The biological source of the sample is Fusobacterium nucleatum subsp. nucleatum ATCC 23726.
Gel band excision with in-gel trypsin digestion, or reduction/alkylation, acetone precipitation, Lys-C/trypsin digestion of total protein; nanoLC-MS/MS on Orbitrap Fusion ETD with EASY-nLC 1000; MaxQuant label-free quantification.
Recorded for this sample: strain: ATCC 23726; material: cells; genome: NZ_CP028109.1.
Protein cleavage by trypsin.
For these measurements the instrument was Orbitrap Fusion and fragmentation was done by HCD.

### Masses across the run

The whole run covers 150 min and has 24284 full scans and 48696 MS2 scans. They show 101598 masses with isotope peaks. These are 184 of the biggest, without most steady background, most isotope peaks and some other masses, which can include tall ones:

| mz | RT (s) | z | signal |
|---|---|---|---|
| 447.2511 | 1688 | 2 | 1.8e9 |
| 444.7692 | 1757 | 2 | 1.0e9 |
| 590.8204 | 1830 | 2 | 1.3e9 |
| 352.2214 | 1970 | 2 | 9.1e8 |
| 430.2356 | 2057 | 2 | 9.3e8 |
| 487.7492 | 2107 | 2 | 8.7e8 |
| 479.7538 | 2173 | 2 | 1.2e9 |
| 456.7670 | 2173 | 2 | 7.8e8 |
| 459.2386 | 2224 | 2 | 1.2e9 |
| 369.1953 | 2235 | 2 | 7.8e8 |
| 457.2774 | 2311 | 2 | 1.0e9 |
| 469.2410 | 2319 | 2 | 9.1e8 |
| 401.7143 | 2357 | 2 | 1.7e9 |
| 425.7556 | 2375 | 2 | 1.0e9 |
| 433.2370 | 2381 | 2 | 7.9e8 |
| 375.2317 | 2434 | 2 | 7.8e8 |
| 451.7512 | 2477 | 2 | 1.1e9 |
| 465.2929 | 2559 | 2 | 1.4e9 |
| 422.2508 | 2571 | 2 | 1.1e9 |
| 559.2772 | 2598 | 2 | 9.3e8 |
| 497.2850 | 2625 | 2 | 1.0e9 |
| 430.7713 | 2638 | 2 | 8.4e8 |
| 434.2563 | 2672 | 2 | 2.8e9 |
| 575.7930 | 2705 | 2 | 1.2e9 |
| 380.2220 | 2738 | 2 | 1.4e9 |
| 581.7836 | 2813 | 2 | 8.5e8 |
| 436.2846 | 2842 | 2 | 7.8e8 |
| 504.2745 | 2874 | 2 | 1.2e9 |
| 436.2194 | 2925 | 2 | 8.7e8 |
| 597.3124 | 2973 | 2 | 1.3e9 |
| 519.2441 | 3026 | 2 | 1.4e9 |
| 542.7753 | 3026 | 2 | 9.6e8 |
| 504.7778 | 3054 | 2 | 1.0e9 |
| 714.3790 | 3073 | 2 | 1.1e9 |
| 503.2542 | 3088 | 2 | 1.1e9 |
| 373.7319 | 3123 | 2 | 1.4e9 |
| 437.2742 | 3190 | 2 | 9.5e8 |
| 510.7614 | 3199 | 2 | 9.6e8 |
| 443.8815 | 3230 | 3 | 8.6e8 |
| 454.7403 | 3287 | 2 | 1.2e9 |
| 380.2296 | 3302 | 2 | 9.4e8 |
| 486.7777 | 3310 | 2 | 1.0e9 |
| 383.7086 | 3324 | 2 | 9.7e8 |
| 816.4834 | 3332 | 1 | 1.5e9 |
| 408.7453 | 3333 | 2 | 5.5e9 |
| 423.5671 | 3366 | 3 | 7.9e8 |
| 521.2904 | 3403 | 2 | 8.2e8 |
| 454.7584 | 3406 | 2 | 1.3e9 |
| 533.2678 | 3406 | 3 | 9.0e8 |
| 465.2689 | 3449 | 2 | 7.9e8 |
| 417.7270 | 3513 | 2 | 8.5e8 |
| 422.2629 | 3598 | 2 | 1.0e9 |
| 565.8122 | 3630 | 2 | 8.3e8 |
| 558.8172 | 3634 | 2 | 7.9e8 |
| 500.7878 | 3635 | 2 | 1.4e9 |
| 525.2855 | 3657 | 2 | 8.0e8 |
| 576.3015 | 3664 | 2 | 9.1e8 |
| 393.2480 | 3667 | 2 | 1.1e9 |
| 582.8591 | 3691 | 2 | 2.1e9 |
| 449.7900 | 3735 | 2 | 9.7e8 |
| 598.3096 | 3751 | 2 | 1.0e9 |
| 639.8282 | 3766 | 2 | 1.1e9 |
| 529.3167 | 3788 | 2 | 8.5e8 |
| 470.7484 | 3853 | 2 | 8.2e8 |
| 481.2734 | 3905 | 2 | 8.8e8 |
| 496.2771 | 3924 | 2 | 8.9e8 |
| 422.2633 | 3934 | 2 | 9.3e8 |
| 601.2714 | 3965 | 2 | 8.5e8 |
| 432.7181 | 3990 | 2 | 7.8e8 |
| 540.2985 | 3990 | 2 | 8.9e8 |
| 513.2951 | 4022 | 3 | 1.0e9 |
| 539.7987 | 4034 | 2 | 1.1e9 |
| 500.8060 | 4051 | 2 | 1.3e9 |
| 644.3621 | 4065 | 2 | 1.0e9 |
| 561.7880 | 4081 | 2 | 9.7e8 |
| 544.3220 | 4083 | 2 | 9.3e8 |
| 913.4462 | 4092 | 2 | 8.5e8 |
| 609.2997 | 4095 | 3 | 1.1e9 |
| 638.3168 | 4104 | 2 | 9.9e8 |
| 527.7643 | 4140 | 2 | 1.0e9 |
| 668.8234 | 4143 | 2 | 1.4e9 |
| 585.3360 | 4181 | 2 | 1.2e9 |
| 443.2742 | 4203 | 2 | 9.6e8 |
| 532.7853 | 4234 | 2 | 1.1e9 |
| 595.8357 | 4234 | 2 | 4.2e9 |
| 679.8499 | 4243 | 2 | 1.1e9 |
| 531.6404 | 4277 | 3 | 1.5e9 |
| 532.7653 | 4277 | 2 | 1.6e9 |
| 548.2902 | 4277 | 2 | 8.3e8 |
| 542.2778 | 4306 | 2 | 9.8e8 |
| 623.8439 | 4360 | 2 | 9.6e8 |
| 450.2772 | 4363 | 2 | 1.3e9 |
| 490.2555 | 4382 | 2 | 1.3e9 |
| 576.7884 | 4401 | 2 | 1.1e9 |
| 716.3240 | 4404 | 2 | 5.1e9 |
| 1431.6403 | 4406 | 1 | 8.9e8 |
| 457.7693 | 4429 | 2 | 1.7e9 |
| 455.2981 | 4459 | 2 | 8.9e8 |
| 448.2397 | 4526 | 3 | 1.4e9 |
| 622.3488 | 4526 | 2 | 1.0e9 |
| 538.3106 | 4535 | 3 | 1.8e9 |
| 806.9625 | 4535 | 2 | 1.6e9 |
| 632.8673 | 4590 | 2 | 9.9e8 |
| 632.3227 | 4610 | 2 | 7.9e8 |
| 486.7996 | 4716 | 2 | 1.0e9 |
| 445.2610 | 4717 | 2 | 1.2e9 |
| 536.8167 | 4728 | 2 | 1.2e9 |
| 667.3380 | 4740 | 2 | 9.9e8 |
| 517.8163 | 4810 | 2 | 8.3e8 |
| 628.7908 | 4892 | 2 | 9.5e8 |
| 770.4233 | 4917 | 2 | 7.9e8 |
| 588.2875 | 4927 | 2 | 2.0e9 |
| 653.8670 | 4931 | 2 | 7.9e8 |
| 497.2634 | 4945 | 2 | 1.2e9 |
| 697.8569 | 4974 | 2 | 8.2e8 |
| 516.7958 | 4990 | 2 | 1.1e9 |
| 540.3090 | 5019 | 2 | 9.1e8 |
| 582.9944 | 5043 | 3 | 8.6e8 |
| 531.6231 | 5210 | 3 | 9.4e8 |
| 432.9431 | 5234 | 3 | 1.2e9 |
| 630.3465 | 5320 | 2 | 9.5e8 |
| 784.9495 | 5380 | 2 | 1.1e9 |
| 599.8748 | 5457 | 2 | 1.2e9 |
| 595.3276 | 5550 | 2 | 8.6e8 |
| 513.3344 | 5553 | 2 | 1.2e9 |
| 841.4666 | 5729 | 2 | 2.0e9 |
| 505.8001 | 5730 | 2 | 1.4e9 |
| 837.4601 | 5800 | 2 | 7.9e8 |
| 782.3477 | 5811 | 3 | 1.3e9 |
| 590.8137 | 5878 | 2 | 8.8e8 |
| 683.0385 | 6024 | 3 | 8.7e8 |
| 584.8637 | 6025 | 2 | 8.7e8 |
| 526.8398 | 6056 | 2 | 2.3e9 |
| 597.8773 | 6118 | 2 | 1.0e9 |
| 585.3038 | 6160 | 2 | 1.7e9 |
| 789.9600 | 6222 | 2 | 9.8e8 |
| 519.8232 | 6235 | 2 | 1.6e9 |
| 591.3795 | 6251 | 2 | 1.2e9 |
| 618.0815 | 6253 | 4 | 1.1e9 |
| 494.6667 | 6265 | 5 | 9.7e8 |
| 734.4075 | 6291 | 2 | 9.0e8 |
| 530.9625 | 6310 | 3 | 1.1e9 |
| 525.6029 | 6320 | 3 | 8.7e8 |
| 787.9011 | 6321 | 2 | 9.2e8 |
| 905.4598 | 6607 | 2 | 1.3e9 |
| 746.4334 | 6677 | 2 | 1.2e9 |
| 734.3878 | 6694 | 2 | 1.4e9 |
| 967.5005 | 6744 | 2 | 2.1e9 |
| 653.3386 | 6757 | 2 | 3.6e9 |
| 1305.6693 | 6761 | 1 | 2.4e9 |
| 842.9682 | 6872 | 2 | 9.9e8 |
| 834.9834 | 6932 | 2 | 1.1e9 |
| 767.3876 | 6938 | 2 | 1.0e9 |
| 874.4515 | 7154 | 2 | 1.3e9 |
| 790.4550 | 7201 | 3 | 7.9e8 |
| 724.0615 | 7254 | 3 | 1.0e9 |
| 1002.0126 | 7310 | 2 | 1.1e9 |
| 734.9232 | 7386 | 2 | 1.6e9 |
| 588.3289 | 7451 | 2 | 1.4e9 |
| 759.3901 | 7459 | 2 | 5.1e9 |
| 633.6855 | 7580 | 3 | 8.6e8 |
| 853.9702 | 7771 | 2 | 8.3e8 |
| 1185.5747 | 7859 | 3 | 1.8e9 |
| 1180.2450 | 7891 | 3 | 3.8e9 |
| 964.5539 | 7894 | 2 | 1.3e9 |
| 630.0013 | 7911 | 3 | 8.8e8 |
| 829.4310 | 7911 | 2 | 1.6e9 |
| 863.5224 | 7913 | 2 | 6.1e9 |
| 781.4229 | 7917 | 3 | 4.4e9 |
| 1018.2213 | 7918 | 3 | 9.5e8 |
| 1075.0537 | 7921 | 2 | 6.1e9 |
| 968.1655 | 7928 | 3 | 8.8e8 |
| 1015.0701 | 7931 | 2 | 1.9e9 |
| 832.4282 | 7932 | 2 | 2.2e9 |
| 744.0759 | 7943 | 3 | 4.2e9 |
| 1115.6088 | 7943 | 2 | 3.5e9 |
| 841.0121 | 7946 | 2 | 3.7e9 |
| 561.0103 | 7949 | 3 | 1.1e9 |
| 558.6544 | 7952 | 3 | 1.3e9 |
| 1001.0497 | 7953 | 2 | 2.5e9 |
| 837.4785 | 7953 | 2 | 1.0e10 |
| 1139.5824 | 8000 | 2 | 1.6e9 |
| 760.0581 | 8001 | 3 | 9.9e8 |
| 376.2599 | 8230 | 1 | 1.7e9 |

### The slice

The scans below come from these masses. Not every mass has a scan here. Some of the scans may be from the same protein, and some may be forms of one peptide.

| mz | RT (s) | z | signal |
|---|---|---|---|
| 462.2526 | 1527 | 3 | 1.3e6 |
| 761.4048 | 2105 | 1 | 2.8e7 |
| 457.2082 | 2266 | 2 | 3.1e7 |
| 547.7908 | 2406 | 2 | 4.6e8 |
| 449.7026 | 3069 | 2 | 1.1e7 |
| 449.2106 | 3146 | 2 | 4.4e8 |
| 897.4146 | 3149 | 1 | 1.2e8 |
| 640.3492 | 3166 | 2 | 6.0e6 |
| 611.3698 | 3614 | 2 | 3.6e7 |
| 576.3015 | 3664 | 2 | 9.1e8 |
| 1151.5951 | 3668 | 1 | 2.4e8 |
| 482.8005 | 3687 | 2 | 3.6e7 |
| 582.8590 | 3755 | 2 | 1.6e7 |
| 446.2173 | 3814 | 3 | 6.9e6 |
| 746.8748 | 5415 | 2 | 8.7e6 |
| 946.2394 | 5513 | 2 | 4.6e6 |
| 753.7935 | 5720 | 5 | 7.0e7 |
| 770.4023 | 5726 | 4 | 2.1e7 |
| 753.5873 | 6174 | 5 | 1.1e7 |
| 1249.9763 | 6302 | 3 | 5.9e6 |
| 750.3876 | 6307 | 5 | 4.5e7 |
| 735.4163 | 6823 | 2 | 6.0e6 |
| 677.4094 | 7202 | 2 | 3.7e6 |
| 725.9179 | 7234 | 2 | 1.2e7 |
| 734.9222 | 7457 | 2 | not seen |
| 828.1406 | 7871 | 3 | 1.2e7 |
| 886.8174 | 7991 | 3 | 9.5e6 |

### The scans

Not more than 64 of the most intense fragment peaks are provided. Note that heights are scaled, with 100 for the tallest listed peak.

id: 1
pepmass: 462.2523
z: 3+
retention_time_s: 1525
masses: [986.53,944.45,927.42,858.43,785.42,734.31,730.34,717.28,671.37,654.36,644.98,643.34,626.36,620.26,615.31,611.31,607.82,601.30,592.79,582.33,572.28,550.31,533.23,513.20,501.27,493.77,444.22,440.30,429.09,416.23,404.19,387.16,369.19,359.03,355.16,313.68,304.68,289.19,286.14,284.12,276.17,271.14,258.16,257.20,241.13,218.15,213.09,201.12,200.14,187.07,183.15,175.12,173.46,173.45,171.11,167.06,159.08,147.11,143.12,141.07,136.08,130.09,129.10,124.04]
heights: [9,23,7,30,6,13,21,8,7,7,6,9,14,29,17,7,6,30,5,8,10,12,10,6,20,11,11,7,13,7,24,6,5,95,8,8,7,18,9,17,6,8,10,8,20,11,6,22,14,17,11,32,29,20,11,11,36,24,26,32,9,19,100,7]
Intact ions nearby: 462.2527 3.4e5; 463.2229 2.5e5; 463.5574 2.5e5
Possible peptides:
1. VADIKKN(deam)NPDAAK (prob. 95%)
Ions assigned:
y1: 147.11
y2: 218.15
y3: 289.19
y5: 501.27
y6: 615.31
y7: 730.34
y8: 858.43
y9: 986.53
y9^2+: 493.77
y10^2+: 550.31
y11^2+: 607.82
y12^2+: 643.34
b2: 171.11
b3: 286.14
y1-H2O: 129.10
y1-NH3: 130.09
y2-H2O: 200.14
y2-NH3: 201.12
b12-NH3^2+: 611.31
a2: 143.12
PDA internal: 284.12
PDAA internal: 355.16

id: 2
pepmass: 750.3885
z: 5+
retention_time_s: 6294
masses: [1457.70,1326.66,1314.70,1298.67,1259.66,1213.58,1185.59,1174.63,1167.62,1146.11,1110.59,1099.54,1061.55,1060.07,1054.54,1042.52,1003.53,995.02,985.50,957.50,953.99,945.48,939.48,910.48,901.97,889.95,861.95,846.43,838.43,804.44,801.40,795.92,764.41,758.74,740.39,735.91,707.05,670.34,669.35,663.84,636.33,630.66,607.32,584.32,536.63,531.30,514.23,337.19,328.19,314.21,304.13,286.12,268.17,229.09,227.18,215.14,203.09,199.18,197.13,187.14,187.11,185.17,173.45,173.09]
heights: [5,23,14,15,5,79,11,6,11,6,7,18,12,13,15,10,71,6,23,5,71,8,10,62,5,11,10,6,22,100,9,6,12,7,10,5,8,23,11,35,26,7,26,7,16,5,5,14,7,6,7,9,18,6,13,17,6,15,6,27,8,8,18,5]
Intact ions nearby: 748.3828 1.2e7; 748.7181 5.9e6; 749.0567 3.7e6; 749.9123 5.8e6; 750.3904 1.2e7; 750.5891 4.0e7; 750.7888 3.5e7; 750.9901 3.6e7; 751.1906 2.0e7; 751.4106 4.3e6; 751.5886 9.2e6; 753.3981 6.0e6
Possible peptides:
1. (pyro)-QLGMTRPAFGGNLMATIVSPDHRPQMATVRPGVMK (prob. 99%)
Ions assigned:
y5: 531.30
y12: 1314.70
y13^2+: 735.91
y14^2+: 804.44
y14^3+: 536.63
y15^2+: 861.95
y16^2+: 910.48
y16^3+: 607.32
y17^2+: 953.99
y17^3+: 636.33
y18^2+: 1003.53
y18^3+: 669.35
y19^2+: 1060.07
y19^3+: 707.05
y20^2+: 1110.59
y21^2+: 1146.11
y21^3+: 764.41
b5: 514.23
b6: 670.34
b8: 838.43
b9: 985.50
b10: 1042.52
b11: 1099.54
b12: 1213.58
b13: 1326.66
b13^2+: 663.84
b14: 1457.70
y14-NH3^2+: 795.92
y16-NH3^2+: 901.97
y17-NH3^2+: 945.48
y18-NH3^2+: 995.02
y23-NH3^2+: 1259.66
a2: 197.13
a9: 957.50
a12: 1185.59
a13: 1298.67
AT internal: 173.09
VS internal: 187.11
TI-CO internal: 187.14
MA internal: 203.09
TI internal: 215.14
GGN internal: 229.09
MAT-H2O internal: 286.12
MAT internal: 304.13
TIV internal: 314.21

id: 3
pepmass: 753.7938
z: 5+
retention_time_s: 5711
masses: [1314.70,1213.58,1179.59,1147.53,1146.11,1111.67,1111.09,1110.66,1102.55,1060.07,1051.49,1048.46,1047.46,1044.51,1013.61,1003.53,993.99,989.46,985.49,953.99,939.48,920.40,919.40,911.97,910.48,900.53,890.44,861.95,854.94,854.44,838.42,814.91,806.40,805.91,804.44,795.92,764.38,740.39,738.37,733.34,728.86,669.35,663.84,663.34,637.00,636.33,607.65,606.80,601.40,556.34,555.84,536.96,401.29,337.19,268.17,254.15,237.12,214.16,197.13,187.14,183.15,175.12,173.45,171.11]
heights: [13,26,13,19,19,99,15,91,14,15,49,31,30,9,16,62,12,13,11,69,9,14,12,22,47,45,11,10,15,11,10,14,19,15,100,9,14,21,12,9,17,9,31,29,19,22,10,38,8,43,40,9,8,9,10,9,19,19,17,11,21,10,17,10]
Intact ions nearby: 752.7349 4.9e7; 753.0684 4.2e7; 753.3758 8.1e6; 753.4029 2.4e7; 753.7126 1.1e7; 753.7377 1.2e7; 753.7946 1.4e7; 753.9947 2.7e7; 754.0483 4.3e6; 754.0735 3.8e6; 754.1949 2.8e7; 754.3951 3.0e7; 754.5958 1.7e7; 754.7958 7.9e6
Compared with scan 2, the neutral mass is about 17.03 Da heavier. Shared peaks include that scan's y15^2+, y16^2+, y17^2+, y17^3+, y18^2+, y18^3+, y19^2+ and y21^2+.
Possible peptides:
1. QLGMTRPAFGGNLMATIVSPDHRPQMATVRPGVMK (prob. 60%)
Ions assigned:
y12: 1314.70
y14^2+: 804.44
y15^2+: 861.95
y16^2+: 910.48
y17^2+: 953.99
y17^3+: 636.33
y18^2+: 1003.53
y18^3+: 669.35
y19^2+: 1060.07
y21^2+: 1146.11
y14-NH3^2+: 795.92
b8-NH3: 838.42
b9-NH3: 985.49
b12-NH3: 1213.58
b12-H2O^2+: 606.80
b13-H2O^2+: 663.34
b13-NH3^2+: 663.84
b14-H2O^2+: 728.86
b15-H2O^2+: 764.38
b16-H2O^2+: 814.91
a2: 214.16
PGV internal: 254.15
Likely co-fragmented peptide: KAC(cam)EMLADAGVPLGNQTVLLR, 3+, precursor 752.73. Ions: y1 175.12, y3 401.29, y5 601.40, b6 733.34, y8 900.53, b8 919.40, y9 1013.61, b10 1047.46, y10 1110.66

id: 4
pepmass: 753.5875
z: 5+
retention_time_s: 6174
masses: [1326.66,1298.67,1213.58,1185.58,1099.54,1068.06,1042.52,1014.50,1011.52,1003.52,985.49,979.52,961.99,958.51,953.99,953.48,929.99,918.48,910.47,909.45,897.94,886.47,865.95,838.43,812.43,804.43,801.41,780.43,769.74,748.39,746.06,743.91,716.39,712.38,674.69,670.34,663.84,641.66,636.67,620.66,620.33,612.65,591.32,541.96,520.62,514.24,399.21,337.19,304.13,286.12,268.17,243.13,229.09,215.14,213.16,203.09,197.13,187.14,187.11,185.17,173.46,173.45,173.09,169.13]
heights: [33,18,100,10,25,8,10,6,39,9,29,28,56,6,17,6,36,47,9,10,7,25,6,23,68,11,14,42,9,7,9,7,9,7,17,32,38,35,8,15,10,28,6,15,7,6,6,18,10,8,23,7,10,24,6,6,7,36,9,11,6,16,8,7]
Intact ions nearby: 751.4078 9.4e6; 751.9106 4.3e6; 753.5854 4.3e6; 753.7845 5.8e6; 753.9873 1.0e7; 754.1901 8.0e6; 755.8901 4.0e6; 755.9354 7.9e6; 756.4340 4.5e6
Against scan 2, the neutral mass is about 15.99 Da heavier. Recurring here: scan 2's b6, b8, b9, b10, b11, b12, b13 and b13^2+. Moved by the same mass, divided by the ion's charge: scan 2's y13^2+ to 743.91, y14^2+ to 812.43, y14^3+ to 541.96, y16^2+ to 918.48, y16^3+ to 612.65.
Possible peptides:
1. (pyro)-QLGMTRPAFGGNLMATIVSPDHRPQMATVRPGVM(ox)K (prob. 65%)
2. (pyro)-QLGMTRPAFGGNLMATIVSPDHRPQM(ox)ATVRPGVMK (prob. 25%)
These differ only in where the modification sits.
Ions assigned for the first candidate:
y13^2+: 743.91
y14^2+: 812.43
y14^3+: 541.96
y16^2+: 918.48
y16^3+: 612.65
y17^2+: 961.99
y17^3+: 641.66
y18^2+: 1011.52
y18^3+: 674.69
y19^2+: 1068.06
y19^3+: 712.38
y20^3+: 746.06
y21^3+: 769.74
b5: 514.24
b6: 670.34
b8: 838.43
b9: 985.49
b10: 1042.52
b11: 1099.54
b12: 1213.58
b13: 1326.66
b13^2+: 663.84
y14-CH4SO^2+: 780.43
y16-CH4SO^2+: 886.47
y17-CH4SO^2+: 929.99
y17-NH3^2+: 953.48
y18-CH4SO^2+: 979.52
a2: 197.13
a12: 1185.58
a13: 1298.67
AT internal: 173.09
IV-CO internal: 185.17
VS internal: 187.11
TI-CO internal: 187.14
MA internal: 203.09
IV internal: 213.16
TI internal: 215.14
GGN internal: 229.09
MAT-H2O internal: 286.12
MAT internal: 304.13

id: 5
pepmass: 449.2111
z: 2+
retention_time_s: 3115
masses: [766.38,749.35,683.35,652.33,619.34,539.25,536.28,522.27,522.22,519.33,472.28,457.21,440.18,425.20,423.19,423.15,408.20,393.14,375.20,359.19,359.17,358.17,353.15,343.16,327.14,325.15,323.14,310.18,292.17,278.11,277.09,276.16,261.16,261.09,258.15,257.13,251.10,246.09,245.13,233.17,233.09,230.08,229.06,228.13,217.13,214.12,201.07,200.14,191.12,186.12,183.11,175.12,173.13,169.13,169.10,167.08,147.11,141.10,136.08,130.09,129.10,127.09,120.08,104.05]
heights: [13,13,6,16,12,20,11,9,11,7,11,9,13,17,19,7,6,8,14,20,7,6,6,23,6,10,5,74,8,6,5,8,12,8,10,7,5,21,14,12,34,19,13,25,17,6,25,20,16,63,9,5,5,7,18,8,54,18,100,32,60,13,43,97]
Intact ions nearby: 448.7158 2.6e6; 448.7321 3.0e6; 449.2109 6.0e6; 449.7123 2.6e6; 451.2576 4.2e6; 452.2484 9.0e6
Possible peptides:
1. MNLNDYK (prob. 99%)
Ions assigned:
y1: 147.11
y2: 310.18
y3: 425.20
y4: 539.25
y5: 652.33
y6: 766.38
b2: 246.09
b3: 359.17
y1-H2O: 129.10
y1-NH3: 130.09
y2-H2O: 292.17
y4-NH3: 522.22
y6-NH3: 749.35
b2-NH3: 229.06
NL-CO internal: 200.14
NL internal: 228.13
ND internal: 230.08
LND internal: 343.16
NDY internal: 393.14
NLND internal: 457.21
imm(M): 104.05
imm(Y): 136.08

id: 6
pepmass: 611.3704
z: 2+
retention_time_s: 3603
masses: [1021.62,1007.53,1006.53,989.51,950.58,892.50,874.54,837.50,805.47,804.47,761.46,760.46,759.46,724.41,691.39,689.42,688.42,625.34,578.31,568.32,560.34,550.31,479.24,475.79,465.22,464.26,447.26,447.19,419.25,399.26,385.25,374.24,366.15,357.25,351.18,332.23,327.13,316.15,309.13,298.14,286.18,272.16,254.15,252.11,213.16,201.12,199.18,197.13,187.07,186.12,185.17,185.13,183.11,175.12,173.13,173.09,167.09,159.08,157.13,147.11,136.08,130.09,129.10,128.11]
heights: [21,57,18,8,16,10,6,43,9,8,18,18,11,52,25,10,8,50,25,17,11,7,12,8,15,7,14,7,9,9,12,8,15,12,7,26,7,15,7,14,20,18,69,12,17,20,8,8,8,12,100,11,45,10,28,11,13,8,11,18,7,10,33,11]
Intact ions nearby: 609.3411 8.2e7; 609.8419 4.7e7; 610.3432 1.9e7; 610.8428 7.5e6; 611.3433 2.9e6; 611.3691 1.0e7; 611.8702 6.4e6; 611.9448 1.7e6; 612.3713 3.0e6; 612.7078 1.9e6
Possible peptides:
1. VTALLVGH(cam)NIK (prob. 90%)
Ions assigned:
y1: 147.11
y3: 374.24
y4: 568.32
y5: 625.34
y6: 724.41
y7: 837.50
y7^2+: 419.25
y8: 950.58
y8^2+: 475.79
y9: 1021.62
b2: 201.12
b3: 272.16
b4: 385.25
y1-H2O: 129.10
y1-NH3: 130.09
y4-H2O: 550.31
b2-H2O: 183.11
b3-H2O: 254.15
a2: 173.13
a4: 357.25
TAL internal: 286.18
VGH(cam) internal: 351.18
GH(cam)N internal: 366.15
TALL internal: 399.26
LVGH(cam) internal: 464.26
VGH(cam)N internal: 465.22
GH(cam)NI internal: 479.24

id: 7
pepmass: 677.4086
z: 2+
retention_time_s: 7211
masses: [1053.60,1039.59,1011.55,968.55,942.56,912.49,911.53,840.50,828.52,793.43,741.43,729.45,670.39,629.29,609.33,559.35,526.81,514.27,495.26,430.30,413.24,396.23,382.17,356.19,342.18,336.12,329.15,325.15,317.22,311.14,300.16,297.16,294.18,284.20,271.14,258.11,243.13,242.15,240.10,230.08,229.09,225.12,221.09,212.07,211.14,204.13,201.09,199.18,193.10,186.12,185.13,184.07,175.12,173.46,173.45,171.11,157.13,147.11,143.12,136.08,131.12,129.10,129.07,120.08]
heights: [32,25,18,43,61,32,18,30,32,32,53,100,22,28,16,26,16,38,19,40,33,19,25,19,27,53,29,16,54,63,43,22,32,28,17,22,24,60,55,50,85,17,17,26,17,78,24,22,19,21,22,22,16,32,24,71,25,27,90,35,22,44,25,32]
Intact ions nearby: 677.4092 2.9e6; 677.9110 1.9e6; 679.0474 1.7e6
Possible peptides:
1. GILQNVGLELLGK (prob. 99%)
Ions assigned:
y1: 147.11
y2: 204.13
y3: 317.22
y4: 430.30
y5: 559.35
y7: 729.45
y8: 828.52
y9: 942.56
b2: 171.11
b3: 284.20
y1-H2O: 129.10
y2-H2O: 186.12
y10-NH3: 1053.60
y10-H2O^2+: 526.81
a2: 143.12
NVG internal: 271.14
GLE internal: 300.16
QNV internal: 342.18
LQN internal: 356.19
GLEL internal: 413.24

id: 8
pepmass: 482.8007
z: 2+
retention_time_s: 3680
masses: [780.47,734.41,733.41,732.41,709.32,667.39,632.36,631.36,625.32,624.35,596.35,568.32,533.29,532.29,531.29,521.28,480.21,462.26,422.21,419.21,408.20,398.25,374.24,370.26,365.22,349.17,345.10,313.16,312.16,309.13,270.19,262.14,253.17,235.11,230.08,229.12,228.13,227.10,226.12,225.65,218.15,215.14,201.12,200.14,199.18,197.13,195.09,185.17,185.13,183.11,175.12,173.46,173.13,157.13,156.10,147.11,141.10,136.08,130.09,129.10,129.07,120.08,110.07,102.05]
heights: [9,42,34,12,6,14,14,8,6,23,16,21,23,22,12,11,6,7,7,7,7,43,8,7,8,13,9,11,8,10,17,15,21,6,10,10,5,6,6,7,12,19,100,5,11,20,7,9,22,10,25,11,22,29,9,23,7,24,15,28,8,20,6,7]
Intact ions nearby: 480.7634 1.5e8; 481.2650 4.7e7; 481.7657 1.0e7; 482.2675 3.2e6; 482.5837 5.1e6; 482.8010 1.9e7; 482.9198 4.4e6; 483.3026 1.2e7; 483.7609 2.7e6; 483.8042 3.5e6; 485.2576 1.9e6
Possible peptides:
1. ALLVGHNIK (prob. 85%)
Ions assigned:
y1: 147.11
y3: 374.24
y5: 568.32
y6: 667.39
y7: 780.47
b2: 185.13
y1-H2O: 129.10
y1-NH3: 130.09
a2: 157.13
imm(H): 110.07

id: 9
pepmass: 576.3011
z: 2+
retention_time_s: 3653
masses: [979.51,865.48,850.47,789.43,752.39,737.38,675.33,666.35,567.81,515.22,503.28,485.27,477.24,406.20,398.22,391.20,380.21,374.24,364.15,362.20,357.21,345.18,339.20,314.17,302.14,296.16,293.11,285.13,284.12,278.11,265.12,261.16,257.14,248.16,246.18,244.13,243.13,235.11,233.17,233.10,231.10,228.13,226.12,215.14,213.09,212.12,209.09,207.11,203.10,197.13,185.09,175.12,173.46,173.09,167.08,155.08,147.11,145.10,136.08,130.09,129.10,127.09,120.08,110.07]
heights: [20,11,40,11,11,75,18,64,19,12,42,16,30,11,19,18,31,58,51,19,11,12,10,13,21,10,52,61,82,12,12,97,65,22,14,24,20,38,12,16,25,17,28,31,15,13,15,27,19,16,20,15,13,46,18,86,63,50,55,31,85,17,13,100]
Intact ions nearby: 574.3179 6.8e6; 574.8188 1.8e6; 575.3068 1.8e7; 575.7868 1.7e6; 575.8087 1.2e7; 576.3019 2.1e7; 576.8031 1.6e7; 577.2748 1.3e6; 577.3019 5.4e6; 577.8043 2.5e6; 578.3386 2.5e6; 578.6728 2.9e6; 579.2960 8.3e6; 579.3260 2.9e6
Possible peptides:
1. ATELAYEINK (prob. 99%)
Ions assigned:
y1: 147.11
y2: 261.16
y3: 374.24
y4: 503.28
y5: 666.35
y6: 737.38
y7: 850.47
y8: 979.51
b2: 173.09
b3: 302.14
y1-H2O: 129.10
y1-NH3: 130.09
y2-NH3: 244.13
y3-NH3: 357.21
y4-H2O: 485.27
b2-H2O: 155.08
b3-H2O: 284.12
a2: 145.10
TE-CO internal: 203.10
AY-CO internal: 207.11
TE-H2O internal: 213.09
EL-CO internal: 215.14
IN internal: 228.13
TE internal: 231.10
AY internal: 235.11
EL internal: 243.13
YE-CO internal: 265.12
YE internal: 293.11
ELA-H2O internal: 296.16
ELA internal: 314.17
AYE internal: 364.15
YEI internal: 406.20
ELAY internal: 477.24
imm(Y): 136.08
Likely co-fragmented peptide: HFIYNLNTK, 2+, precursor 575.31. Ions: y2 248.16, b2 285.13, y3 362.20, b3 398.22, b5 675.33, y6 752.39, y7 865.48

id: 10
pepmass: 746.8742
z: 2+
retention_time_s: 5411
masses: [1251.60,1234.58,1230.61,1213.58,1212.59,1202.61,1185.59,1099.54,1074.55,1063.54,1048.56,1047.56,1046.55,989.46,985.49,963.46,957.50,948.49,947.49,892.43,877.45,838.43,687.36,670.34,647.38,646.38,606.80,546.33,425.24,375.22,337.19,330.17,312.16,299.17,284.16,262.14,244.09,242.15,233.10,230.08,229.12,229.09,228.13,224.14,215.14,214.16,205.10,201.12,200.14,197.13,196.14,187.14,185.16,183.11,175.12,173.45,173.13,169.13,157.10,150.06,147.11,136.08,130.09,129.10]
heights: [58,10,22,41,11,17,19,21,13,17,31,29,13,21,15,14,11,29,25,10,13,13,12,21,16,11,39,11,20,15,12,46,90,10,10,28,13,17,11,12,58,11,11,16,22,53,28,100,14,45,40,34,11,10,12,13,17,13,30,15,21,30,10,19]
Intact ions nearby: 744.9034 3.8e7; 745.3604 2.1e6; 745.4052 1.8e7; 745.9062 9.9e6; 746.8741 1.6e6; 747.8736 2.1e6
Possible peptides:
1. QLGMTRPAFGGNLM (prob. 90%)
Ions assigned:
y1: 150.06
y10: 1063.54
y12: 1251.60
b2: 242.15
b3: 299.17
b6: 687.36
b12: 1230.61
y12-NH3: 1234.58
b2-H2O: 224.14
b6-NH3: 670.34
b8-NH3: 838.43
b9-NH3: 985.49
b11-NH3: 1099.54
b12-H2O: 1212.59
b12-NH3: 1213.58
b12-H2O^2+: 606.80
a2: 214.16
a12: 1202.61
GGN internal: 229.09

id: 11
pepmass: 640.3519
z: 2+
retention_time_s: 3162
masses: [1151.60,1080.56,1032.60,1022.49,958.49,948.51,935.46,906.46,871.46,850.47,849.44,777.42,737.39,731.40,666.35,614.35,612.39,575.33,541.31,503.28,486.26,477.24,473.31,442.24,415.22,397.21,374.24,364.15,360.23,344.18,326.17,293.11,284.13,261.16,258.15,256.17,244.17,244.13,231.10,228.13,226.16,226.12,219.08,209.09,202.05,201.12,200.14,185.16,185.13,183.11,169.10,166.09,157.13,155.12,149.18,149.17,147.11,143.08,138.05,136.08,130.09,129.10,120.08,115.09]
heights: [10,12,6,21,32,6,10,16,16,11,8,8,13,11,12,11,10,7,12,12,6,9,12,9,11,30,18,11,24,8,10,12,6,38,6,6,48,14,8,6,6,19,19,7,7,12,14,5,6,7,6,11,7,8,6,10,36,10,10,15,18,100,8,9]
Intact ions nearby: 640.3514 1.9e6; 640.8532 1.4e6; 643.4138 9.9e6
Compared with scan 9, this peptide measures about 128.10 Da heavier. Recurring here: that scan's y1, y2, y3, y4, y5, y6 and y7.
Possible peptides:
1. KATELAYEINK (prob. 99%)
Ions assigned:
y1: 147.11
y2: 261.16
y3: 374.24
y4: 503.28
y5: 666.35
y6: 737.39
y7: 850.47
y9: 1080.56
y10: 1151.60
b2: 200.14
b6: 614.35
b7: 777.42
b8: 906.46
y1-H2O: 129.10
y1-NH3: 130.09
y2-NH3: 244.13
y4-NH3: 486.26
b2-NH3: 183.11
TEL-H2O internal: 326.17
TEL internal: 344.18
AYE internal: 364.15
ATEL internal: 415.22
ELAY internal: 477.24
imm(Y): 136.08

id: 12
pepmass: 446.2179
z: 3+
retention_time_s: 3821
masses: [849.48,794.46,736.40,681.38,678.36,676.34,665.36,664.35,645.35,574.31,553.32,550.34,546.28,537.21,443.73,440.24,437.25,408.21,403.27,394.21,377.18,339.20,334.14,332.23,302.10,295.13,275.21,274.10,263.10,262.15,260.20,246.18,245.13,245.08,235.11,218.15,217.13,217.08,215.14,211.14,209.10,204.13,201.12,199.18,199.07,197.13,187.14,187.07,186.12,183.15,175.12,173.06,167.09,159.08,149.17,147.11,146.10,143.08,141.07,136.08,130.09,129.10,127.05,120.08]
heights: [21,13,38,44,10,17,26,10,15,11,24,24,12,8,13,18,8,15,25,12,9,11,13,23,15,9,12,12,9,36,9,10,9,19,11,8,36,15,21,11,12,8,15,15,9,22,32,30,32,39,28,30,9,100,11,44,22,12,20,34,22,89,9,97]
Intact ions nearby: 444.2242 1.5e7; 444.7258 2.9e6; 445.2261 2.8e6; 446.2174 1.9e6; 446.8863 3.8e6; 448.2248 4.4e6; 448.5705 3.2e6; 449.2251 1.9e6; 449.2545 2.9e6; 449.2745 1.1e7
Possible peptides:
1. DAGDELADFAGKK (prob. 99%)
Ions assigned:
y1: 147.11
y2: 275.21
y3: 332.23
y4: 403.27
y5: 550.34
y6: 665.36
y7: 736.40
y8: 849.48
b2: 187.07
y1-H2O: 129.10
y1-NH3: 130.09
a2: 159.08
GDE internal: 302.10
ADF internal: 334.14
imm(F): 120.08

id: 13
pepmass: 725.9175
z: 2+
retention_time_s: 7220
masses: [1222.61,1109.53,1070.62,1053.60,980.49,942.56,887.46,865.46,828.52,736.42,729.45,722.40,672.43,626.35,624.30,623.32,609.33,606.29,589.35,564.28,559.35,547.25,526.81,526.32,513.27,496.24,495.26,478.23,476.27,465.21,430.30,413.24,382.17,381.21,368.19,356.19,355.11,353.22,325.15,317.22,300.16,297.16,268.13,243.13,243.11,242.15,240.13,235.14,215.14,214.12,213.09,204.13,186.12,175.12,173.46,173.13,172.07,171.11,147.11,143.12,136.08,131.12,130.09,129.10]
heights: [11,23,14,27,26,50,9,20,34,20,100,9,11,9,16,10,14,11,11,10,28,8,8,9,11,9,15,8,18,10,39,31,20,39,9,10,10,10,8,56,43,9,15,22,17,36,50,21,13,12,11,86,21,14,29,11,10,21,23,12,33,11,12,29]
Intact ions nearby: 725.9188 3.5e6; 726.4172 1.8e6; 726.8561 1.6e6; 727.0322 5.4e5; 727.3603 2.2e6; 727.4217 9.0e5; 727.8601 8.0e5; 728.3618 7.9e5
Relative to scan 7, the neutral mass is about 97.02 Da heavier. Recurring here: that scan's y1, y2, y3, y4, y5, y7, y8 and y9. Shifted by that mass: scan 7's b2 to 268.13 (b3 here), b3 to 381.21 (b4 here).
Possible peptides:
1. D(-h2o)GILQNVGLELLGK (prob. 85%)
Ions assigned:
y1: 147.11
y2: 204.13
y3: 317.22
y4: 430.30
y5: 559.35
y6: 672.43
y7: 729.45
y8: 828.52
y9: 942.56
y10: 1070.62
b3: 268.13
b4: 381.21
b6: 623.32
y1-H2O: 129.10
y1-NH3: 130.09
y2-H2O: 186.12
y10-NH3: 1053.60
y10-H2O^2+: 526.81
b6-NH3: 606.29
a3: 240.13
a4: 353.22
GI-CO internal: 143.12
GI internal: 171.11
NV internal: 214.12
LE-CO internal: 215.14
LQ internal: 242.15
QN internal: 243.11
LE internal: 243.13
GLE internal: 300.16
LQN internal: 356.19
GLEL internal: 413.24

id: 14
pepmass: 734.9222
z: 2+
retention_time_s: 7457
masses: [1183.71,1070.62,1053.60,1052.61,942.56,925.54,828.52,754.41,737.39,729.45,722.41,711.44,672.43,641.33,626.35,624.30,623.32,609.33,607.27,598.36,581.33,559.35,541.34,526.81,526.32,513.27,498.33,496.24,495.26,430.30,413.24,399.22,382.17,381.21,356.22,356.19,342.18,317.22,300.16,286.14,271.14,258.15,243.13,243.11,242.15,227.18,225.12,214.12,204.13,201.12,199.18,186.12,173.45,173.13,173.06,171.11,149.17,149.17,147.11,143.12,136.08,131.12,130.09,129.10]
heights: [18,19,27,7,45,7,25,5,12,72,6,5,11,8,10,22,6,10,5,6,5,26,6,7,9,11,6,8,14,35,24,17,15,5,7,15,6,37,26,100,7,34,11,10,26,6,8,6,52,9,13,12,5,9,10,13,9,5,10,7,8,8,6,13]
Against scan 13, this peptide measures about 18.01 Da heavier. The peaks in common include that scan's y3, y4, y5, y6, y7, y8, y9 and y10. Shifted by that mass: scan 13's b3 to 286.14, b4 to 399.22, b6 to 641.33.
Possible peptides:
1. DGILQNVGLELLGK (prob. 99%)
Ions assigned:
y1: 147.11
y2: 204.13
y3: 317.22
y4: 430.30
y5: 559.35
y6: 672.43
y7: 729.45
y8: 828.52
y9: 942.56
y10: 1070.62
y11: 1183.71
b2: 173.06
b3: 286.14
b4: 399.22
b6: 641.33
y1-H2O: 129.10
y1-NH3: 130.09
y2-H2O: 186.12
y5-H2O: 541.34
y7-H2O: 711.44
y9-NH3: 925.54
y10-H2O: 1052.61
y10-NH3: 1053.60
y10-H2O^2+: 526.81
b4-H2O: 381.21
b6-H2O: 623.32
b6-NH3: 624.30
a3: 258.15
GI-CO internal: 143.12
GI internal: 171.11
IL-CO internal: 199.18
NV internal: 214.12
LE-H2O internal: 225.12
IL internal: 227.18
LQ internal: 242.15
QN internal: 243.11
LE internal: 243.13
NVG internal: 271.14
GLE internal: 300.16
QNV internal: 342.18
LQN internal: 356.19
LEL internal: 356.22
GLEL internal: 413.24

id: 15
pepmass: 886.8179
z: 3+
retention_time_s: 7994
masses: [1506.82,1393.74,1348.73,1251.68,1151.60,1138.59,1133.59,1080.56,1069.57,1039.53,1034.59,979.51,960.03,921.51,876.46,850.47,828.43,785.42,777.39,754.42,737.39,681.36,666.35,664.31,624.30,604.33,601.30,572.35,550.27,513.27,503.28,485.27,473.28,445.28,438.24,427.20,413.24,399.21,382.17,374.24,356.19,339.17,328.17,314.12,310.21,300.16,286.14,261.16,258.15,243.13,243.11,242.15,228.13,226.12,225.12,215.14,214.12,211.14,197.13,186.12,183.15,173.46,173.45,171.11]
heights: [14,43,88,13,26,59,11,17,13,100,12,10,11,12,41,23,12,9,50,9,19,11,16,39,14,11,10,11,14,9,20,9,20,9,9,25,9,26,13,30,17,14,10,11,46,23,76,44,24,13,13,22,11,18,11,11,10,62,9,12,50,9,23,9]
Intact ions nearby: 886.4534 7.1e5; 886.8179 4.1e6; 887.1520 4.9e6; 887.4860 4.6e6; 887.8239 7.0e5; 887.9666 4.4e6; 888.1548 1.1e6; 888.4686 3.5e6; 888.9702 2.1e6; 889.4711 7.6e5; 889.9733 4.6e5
Relative to scan 14, the neutral mass is about 1189.60 Da heavier. Recurring here: that scan's b3. Shifted by that mass: that scan's y2 to 1393.74 (y12 here), y3 to 1506.82 (y13 here).
Possible peptides:
1. DGILQNVGLELLGK(cam)ATELAYEINK (prob. 75%)
Ions assigned:
y2: 261.16
y3: 374.24
y4: 503.28
y5: 666.35
y6: 737.39
y7: 850.47
y8: 979.51
y9: 1080.56
y10: 1151.60
y12: 1393.74
y13: 1506.82
y17^2+: 960.03
b3: 286.14
y4-H2O: 485.27
y10-H2O: 1133.59
b6-NH3: 624.30
b20-H2O^2+: 1069.57
a3: 258.15
GLE internal: 300.16
LQN internal: 356.19
GLEL internal: 413.24

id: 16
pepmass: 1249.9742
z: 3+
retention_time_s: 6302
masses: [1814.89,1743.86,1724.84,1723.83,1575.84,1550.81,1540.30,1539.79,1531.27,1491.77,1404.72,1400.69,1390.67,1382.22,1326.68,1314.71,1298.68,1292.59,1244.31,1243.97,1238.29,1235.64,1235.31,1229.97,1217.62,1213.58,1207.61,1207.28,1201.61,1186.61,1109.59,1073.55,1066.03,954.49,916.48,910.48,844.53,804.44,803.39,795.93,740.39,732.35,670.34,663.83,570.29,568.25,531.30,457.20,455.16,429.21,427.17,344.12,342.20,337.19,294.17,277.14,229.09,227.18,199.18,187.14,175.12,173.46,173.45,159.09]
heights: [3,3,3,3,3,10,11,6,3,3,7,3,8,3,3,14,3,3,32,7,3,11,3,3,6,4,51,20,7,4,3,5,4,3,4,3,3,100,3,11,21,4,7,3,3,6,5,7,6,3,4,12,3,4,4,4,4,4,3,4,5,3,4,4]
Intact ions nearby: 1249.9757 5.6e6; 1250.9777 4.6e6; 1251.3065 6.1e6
Same neutral mass as scan 2, in a different charge state and at about the same time. Recurring here: that scan's b6, b12, b13, b13^2+, y5, y12, y14^2+ and y16^2+.
Possible peptides:
1. (pyro)-QLGMTRPAFGGNLMATIVSPDHRPQMATVRPGVMK (prob. 90%)
Ions assigned:
y5: 531.30
y12: 1314.71
y14^2+: 804.44
y16^2+: 910.48
y26^2+: 1382.22
y29^2+: 1539.79
b6: 670.34
b12: 1213.58
b13: 1326.68
b13^2+: 663.83
b23^2+: 1217.62
b29^2+: 1531.27
y14-NH3^2+: 795.93
parent-H2O^3+: 1243.97
parent-NH3^3+: 1244.31
GGN internal: 229.09
HR internal: 294.17
y29^2+ iso1: 1540.30

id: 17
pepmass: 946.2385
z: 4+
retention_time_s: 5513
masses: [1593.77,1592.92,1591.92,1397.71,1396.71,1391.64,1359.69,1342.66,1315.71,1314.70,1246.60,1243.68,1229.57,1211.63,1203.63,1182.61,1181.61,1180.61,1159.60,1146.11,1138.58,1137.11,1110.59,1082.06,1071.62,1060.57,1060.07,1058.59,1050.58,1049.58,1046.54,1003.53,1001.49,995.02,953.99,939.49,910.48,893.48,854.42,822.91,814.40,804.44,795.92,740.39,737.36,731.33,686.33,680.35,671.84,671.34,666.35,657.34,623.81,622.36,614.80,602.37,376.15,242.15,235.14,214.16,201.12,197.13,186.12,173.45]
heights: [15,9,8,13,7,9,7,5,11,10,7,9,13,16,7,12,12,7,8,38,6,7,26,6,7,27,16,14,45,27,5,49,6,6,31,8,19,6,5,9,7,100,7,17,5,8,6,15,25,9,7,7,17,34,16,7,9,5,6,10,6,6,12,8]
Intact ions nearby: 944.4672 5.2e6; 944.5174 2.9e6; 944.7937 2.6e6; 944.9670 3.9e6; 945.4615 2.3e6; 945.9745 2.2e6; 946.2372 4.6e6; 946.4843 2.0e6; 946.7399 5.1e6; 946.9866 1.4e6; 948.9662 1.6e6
Possible peptides:
1. QLGM(ox)TRPAFGGNLMATIVSPDHRPQMATVRPGVMK selected as M+1 (prob. 90%)
Ions assigned:
y12: 1314.70
y14^2+: 804.44
y16^2+: 910.48
y17^2+: 953.99
y18^2+: 1003.53
y19^2+: 1060.07
y20^2+: 1110.59
y21^2+: 1146.11
y22^2+: 1211.63
y33^3+: 1180.61
b2: 242.15
b12: 1246.60
b12^2+: 623.81
b13: 1359.69
b13^2+: 680.35
y14-NH3^2+: 795.92
y18-NH3^2+: 995.02
y21-H2O^2+: 1137.11
b6-NH3: 686.33
b8-NH3: 854.42
b9-NH3: 1001.49
b12-NH3: 1229.57
b12-H2O^2+: 614.80
b13-NH3: 1342.66
b13-H2O^2+: 671.34
b13-NH3^2+: 671.84
b16-H2O^2+: 822.91
a2: 214.16
TV internal: 201.12
y19^2+ iso1: 1060.57
y12 iso1: 1315.71

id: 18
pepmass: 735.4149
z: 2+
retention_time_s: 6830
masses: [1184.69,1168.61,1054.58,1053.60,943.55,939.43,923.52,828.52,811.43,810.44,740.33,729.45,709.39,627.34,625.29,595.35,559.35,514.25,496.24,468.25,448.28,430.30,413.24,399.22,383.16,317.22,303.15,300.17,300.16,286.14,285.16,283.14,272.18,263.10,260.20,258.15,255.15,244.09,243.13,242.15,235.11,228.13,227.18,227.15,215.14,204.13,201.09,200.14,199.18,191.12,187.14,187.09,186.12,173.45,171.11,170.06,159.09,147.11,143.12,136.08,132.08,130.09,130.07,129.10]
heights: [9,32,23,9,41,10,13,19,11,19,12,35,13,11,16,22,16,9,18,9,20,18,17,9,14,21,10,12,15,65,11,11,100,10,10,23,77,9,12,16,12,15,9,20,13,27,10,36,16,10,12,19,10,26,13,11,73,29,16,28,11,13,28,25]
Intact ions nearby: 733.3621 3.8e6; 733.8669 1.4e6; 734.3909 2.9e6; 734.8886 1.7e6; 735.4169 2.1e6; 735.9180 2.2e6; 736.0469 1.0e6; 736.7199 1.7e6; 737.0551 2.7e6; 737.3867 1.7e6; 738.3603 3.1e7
Compared with scan 14, the neutral mass is about 0.99 Da heavier. Shared peaks include scan 14's b4, y1, y2, y3, y4, y5, y7 and y8. Moved by the same mass: scan 14's y9 to 943.55, y11 to 1184.69.
Possible peptides:
1. DGILQN(deam)VGLELLGK (prob. 99%)
Ions assigned:
y1: 147.11
y2: 204.13
y3: 317.22
y4: 430.30
y5: 559.35
y7: 729.45
y8: 828.52
y9: 943.55
y11: 1184.69
b3: 286.14
b4: 399.22
y1-H2O: 129.10
y1-NH3: 130.09
y2-H2O: 186.12
y10-H2O: 1053.60
y10-NH3: 1054.58
b6-NH3: 625.29
a3: 258.15
GLE internal: 300.16
GLEL internal: 413.24

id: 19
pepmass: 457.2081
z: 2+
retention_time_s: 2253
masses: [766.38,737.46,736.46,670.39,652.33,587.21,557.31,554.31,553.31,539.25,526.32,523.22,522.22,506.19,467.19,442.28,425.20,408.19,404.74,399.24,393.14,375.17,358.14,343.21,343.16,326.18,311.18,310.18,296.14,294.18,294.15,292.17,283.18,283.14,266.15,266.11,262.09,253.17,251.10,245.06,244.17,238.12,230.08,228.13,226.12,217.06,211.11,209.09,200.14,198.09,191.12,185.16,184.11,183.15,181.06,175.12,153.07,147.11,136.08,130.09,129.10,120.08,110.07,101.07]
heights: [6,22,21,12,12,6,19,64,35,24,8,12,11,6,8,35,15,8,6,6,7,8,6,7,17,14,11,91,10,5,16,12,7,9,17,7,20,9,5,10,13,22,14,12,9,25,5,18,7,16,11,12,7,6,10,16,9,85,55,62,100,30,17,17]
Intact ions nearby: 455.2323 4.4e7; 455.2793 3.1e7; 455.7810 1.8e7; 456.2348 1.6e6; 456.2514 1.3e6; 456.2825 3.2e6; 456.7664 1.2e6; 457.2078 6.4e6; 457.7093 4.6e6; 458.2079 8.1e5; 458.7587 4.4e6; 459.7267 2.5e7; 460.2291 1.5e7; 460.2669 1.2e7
Against scan 5, the neutral mass is about 15.99 Da heavier. Shared peaks include that scan's y1, y2, y3, y4, y5 and y6. Moved by the same mass: that scan's b2 to 262.09, b3 to 375.17.
Possible peptides:
1. M(ox)NLNDYK (prob. 99%)
Ions assigned:
y1: 147.11
y2: 310.18
y3: 425.20
y4: 539.25
y5: 652.33
y6: 766.38
b2: 262.09
b3: 375.17
y1-H2O: 129.10
y1-NH3: 130.09
y2-H2O: 292.17
y4-NH3: 522.22
b2-CH4SO: 198.09
b2-NH3: 245.06
b3-NH3: 358.14
b5-NH3: 587.21
LND internal: 343.16
NDY internal: 393.14
imm(Y): 136.08

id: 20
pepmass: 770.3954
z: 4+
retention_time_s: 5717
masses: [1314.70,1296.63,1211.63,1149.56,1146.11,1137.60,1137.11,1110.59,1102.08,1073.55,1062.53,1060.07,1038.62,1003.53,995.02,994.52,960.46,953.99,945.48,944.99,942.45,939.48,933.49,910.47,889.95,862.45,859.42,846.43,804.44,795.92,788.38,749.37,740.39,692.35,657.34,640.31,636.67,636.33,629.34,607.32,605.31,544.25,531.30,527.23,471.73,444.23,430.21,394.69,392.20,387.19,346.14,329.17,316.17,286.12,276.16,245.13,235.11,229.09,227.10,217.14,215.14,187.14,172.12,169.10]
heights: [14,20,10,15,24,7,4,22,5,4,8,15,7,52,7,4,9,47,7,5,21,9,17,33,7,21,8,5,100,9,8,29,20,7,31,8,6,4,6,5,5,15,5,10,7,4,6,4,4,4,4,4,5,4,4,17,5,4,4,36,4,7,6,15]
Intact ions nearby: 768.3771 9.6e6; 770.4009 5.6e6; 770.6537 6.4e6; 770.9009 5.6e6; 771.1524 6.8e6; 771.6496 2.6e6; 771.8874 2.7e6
Relative to scan 16, the neutral mass is about 669.35 Da lighter. The peaks in common include scan 16's y5, y12, y14^2+ and y16^2+. Moved by the same mass: scan 16's b13 to 657.34 (b7 here).
Possible peptides:
1. PAFGGNLMATIVSPDHRPQMATVRPGVMK (prob. 90%)
Ions assigned:
y5: 531.30
y12: 1314.70
y14^2+: 804.44
y16^2+: 910.47
y16^3+: 607.32
y17^2+: 953.99
y17^3+: 636.33
y18^2+: 1003.53
y19^2+: 1060.07
y20^2+: 1110.59
y21^2+: 1146.11
y22^2+: 1211.63
y28^3+: 994.52
b2: 169.10
b3: 316.17
b5: 430.21
b6: 544.25
b7: 657.34
b8: 788.38
b9: 859.42
b10: 960.46
b11: 1073.55
y14-NH3^2+: 795.92
y17-H2O^2+: 944.99
y17-NH3^2+: 945.48
y18-NH3^2+: 995.02
y20-NH3^2+: 1102.08
y21-H2O^2+: 1137.11
y21-NH3^2+: 1137.60
b6-NH3: 527.23
b7-NH3: 640.31
b10-H2O: 942.45
a7: 629.34
TI-CO internal: 187.14
TI internal: 215.14
LM-CO internal: 217.14
GGN internal: 229.09
LM internal: 245.13
y17^3+ iso1: 636.67

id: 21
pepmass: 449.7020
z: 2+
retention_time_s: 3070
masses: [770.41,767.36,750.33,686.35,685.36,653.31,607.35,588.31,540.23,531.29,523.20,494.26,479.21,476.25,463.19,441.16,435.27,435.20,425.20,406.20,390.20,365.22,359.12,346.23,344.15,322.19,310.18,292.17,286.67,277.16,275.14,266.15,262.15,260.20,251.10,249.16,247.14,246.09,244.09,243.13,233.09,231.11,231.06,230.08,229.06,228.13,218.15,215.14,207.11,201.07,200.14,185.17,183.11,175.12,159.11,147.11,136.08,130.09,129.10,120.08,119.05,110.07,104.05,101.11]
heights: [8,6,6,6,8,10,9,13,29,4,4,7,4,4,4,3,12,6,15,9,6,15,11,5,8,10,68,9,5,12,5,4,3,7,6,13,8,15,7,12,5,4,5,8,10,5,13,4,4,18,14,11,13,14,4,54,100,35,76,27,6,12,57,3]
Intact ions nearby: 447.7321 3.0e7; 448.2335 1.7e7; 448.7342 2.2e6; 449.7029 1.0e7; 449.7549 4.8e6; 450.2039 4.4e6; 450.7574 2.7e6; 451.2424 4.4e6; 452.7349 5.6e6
Relative to scan 5, this peptide measures about 0.98 Da heavier. Recurring here: scan 5's b2, y1, y2 and y3. Shifted by that mass: that scan's y4 to 540.23, y5 to 653.31, y6 to 767.36.
Possible peptides:
1. MNLN(deam)DYK (prob. 99%)
Ions assigned:
y1: 147.11
y2: 310.18
y3: 425.20
y4: 540.23
y5: 653.31
y6: 767.36
b2: 246.09
y1-H2O: 129.10
y1-NH3: 130.09
y2-H2O: 292.17
y4-NH3: 523.20
y6-NH3: 750.33
b2-NH3: 229.06
NL-CO internal: 200.14
NL internal: 228.13
N(deam)D internal: 231.06
LN(deam)D internal: 344.15
imm(K): 101.11
imm(M): 104.05
imm(Y): 136.08

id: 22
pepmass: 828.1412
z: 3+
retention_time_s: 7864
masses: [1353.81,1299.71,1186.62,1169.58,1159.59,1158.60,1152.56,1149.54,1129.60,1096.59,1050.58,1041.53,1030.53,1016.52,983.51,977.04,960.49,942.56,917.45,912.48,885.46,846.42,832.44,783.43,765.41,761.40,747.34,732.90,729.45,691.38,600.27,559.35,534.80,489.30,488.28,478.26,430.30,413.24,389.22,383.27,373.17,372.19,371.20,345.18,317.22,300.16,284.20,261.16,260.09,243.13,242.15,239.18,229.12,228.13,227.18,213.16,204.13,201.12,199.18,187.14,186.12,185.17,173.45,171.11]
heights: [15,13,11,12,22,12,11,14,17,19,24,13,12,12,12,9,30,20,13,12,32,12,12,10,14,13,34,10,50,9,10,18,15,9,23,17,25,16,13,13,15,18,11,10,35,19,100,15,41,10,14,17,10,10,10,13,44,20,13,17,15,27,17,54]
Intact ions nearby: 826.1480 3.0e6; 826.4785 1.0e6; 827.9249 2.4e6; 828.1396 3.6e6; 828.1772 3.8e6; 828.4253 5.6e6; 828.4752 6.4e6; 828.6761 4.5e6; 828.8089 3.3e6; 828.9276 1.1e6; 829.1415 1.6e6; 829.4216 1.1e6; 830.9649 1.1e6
Compared with scan 14, this peptide measures about 1013.57 Da heavier. Shared peaks include that scan's y2, y3, y4, y5, y7 and y9. Moved by the same mass: that scan's b2 to 1186.62 (b11 here), b3 to 1299.71 (b12 here).
Possible peptides:
1. GILVFAEQRDGILQNVGLELLGK (prob. 99%)
Ions assigned:
y2: 204.13
y3: 317.22
y4: 430.30
y5: 559.35
y7: 729.45
y9: 942.56
y13: 1353.81
y18^2+: 977.04
y19^2+: 1050.58
b2: 171.11
b3: 284.20
b4: 383.27
b10: 1129.60
b11: 1186.62
b12: 1299.71
y2-H2O: 186.12
GLE internal: 300.16
GLEL internal: 413.24

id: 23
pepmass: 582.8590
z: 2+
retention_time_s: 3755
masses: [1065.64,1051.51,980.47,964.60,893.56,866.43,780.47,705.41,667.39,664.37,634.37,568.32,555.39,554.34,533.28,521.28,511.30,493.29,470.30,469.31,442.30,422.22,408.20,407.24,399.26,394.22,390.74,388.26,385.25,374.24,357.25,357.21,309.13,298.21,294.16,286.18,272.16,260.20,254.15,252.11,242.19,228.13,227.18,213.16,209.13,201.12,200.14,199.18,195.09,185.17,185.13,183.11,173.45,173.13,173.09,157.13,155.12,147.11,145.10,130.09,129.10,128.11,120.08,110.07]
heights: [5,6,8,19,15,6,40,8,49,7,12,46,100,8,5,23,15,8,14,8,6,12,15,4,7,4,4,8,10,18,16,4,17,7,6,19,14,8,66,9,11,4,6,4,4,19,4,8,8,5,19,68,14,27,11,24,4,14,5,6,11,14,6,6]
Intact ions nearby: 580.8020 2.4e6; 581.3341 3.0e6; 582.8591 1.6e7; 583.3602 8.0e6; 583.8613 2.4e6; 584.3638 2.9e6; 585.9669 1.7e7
Relative to scan 6, the neutral mass is about 57.02 Da lighter. The peaks in common include that scan's b2, b3, b4, y1 and y3. Moved by the same mass, divided by the ion's charge: that scan's y4 to 511.30, y5 to 568.32, y6 to 667.39, y7 to 780.47, y7^2+ to 390.74.
Possible peptides:
1. VTALLVGHNIK (prob. 99%)
Ions assigned:
y1: 147.11
y2: 260.20
y3: 374.24
y4: 511.30
y5: 568.32
y6: 667.39
y7: 780.47
y7^2+: 390.74
y8: 893.56
y9: 964.60
y10: 1065.64
b2: 201.12
b3: 272.16
b4: 385.25
y1-H2O: 129.10
y1-NH3: 130.09
y2-H2O: 242.19
y3-NH3: 357.21
y4-H2O: 493.29
b2-H2O: 183.11
b3-H2O: 254.15
a2: 173.13
a4: 357.25
TA-CO internal: 145.10
TA internal: 173.09
LV-CO internal: 185.17
GH internal: 195.09
LL-CO internal: 199.18
NI-CO internal: 200.14
LV internal: 213.16
LL internal: 227.18
NI internal: 228.13
HN internal: 252.11
TAL internal: 286.18
VGH internal: 294.16
ALL internal: 298.21
GHN internal: 309.13
TALL internal: 399.26
LVGH internal: 407.24
VGHN internal: 408.20
GHNI internal: 422.22
imm(H): 110.07
Likely co-fragmented peptide: IANSDFEGAIK, 2+, precursor 582.80. Ions: b2 185.13, y4 388.26, y6 664.37, y8 866.43, y9 980.47, y10 1051.51

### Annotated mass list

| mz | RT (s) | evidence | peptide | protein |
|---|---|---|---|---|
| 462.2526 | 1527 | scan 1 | VADIKKN(deam)NPDAAK | etfA |
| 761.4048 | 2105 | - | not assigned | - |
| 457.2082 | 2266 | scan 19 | M(ox)NLNDYK | etfA |
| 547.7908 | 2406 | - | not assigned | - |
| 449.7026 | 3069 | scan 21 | MNLN(deam)DYK | etfA |
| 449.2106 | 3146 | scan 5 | MNLNDYK | etfA |
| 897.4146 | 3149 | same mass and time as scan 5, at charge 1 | MNLNDYK | etfA |
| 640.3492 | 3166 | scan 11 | KATELAYEINK | etfA |
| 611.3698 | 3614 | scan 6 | VTALLVGH(cam)NIK | etfA |
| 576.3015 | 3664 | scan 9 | ATELAYEINK | etfA |
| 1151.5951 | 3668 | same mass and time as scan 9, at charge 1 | ATELAYEINK | etfA |
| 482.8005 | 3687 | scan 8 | ALLVGHNIK | etfA |
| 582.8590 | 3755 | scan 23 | VTALLVGHNIK | etfA |
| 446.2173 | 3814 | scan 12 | DAGDELADFAGKK | etfA |
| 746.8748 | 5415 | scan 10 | QLGMTRPAFGGNLM | etfA |
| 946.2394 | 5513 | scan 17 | QLGM(ox)TRPAFGGNLMATIVSPDHRPQMATVRPGVMK selected as M+1 | etfA |
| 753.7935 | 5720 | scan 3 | QLGMTRPAFGGNLMATIVSPDHRPQMATVRPGVMK (uncertain) | etfA, if the peptide is right |
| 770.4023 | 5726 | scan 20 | PAFGGNLMATIVSPDHRPQMATVRPGVMK | etfA |
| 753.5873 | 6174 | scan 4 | (pyro)-QLGMTRPAFGGNLMATIVSPDHRPQMATVRPGVM(ox)K (site uncertain) | etfA |
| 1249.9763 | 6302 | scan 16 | (pyro)-QLGMTRPAFGGNLMATIVSPDHRPQMATVRPGVMK | etfA |
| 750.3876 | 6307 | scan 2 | (pyro)-QLGMTRPAFGGNLMATIVSPDHRPQMATVRPGVMK | etfA |
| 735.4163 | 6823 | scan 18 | DGILQN(deam)VGLELLGK | etfA |
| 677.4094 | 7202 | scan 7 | GILQNVGLELLGK | etfA |
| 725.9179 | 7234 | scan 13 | D(-h2o)GILQNVGLELLGK | etfA |
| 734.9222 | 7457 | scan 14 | DGILQNVGLELLGK | etfA |
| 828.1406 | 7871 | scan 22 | GILVFAEQRDGILQNVGLELLGK | etfA |
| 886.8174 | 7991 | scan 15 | DGILQNVGLELLGK(cam)ATELAYEINK (uncertain) | etfA, if the peptide is right |

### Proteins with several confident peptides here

- Scans 1, 2, 4, 5, 6, 7, 8, 9, 10, 11, 12, 13, 14, 16, 17, 18, 19, 20, 21, 22 and 23: 13 peptides of Electron transfer flavoprotein FAD-binding domain protein (etfA, D5RDU7). These scans cover residues 1-40, 46-58, 83-106 and 191-225 of its 391 residues. Scans 3 and 15 may belong here too.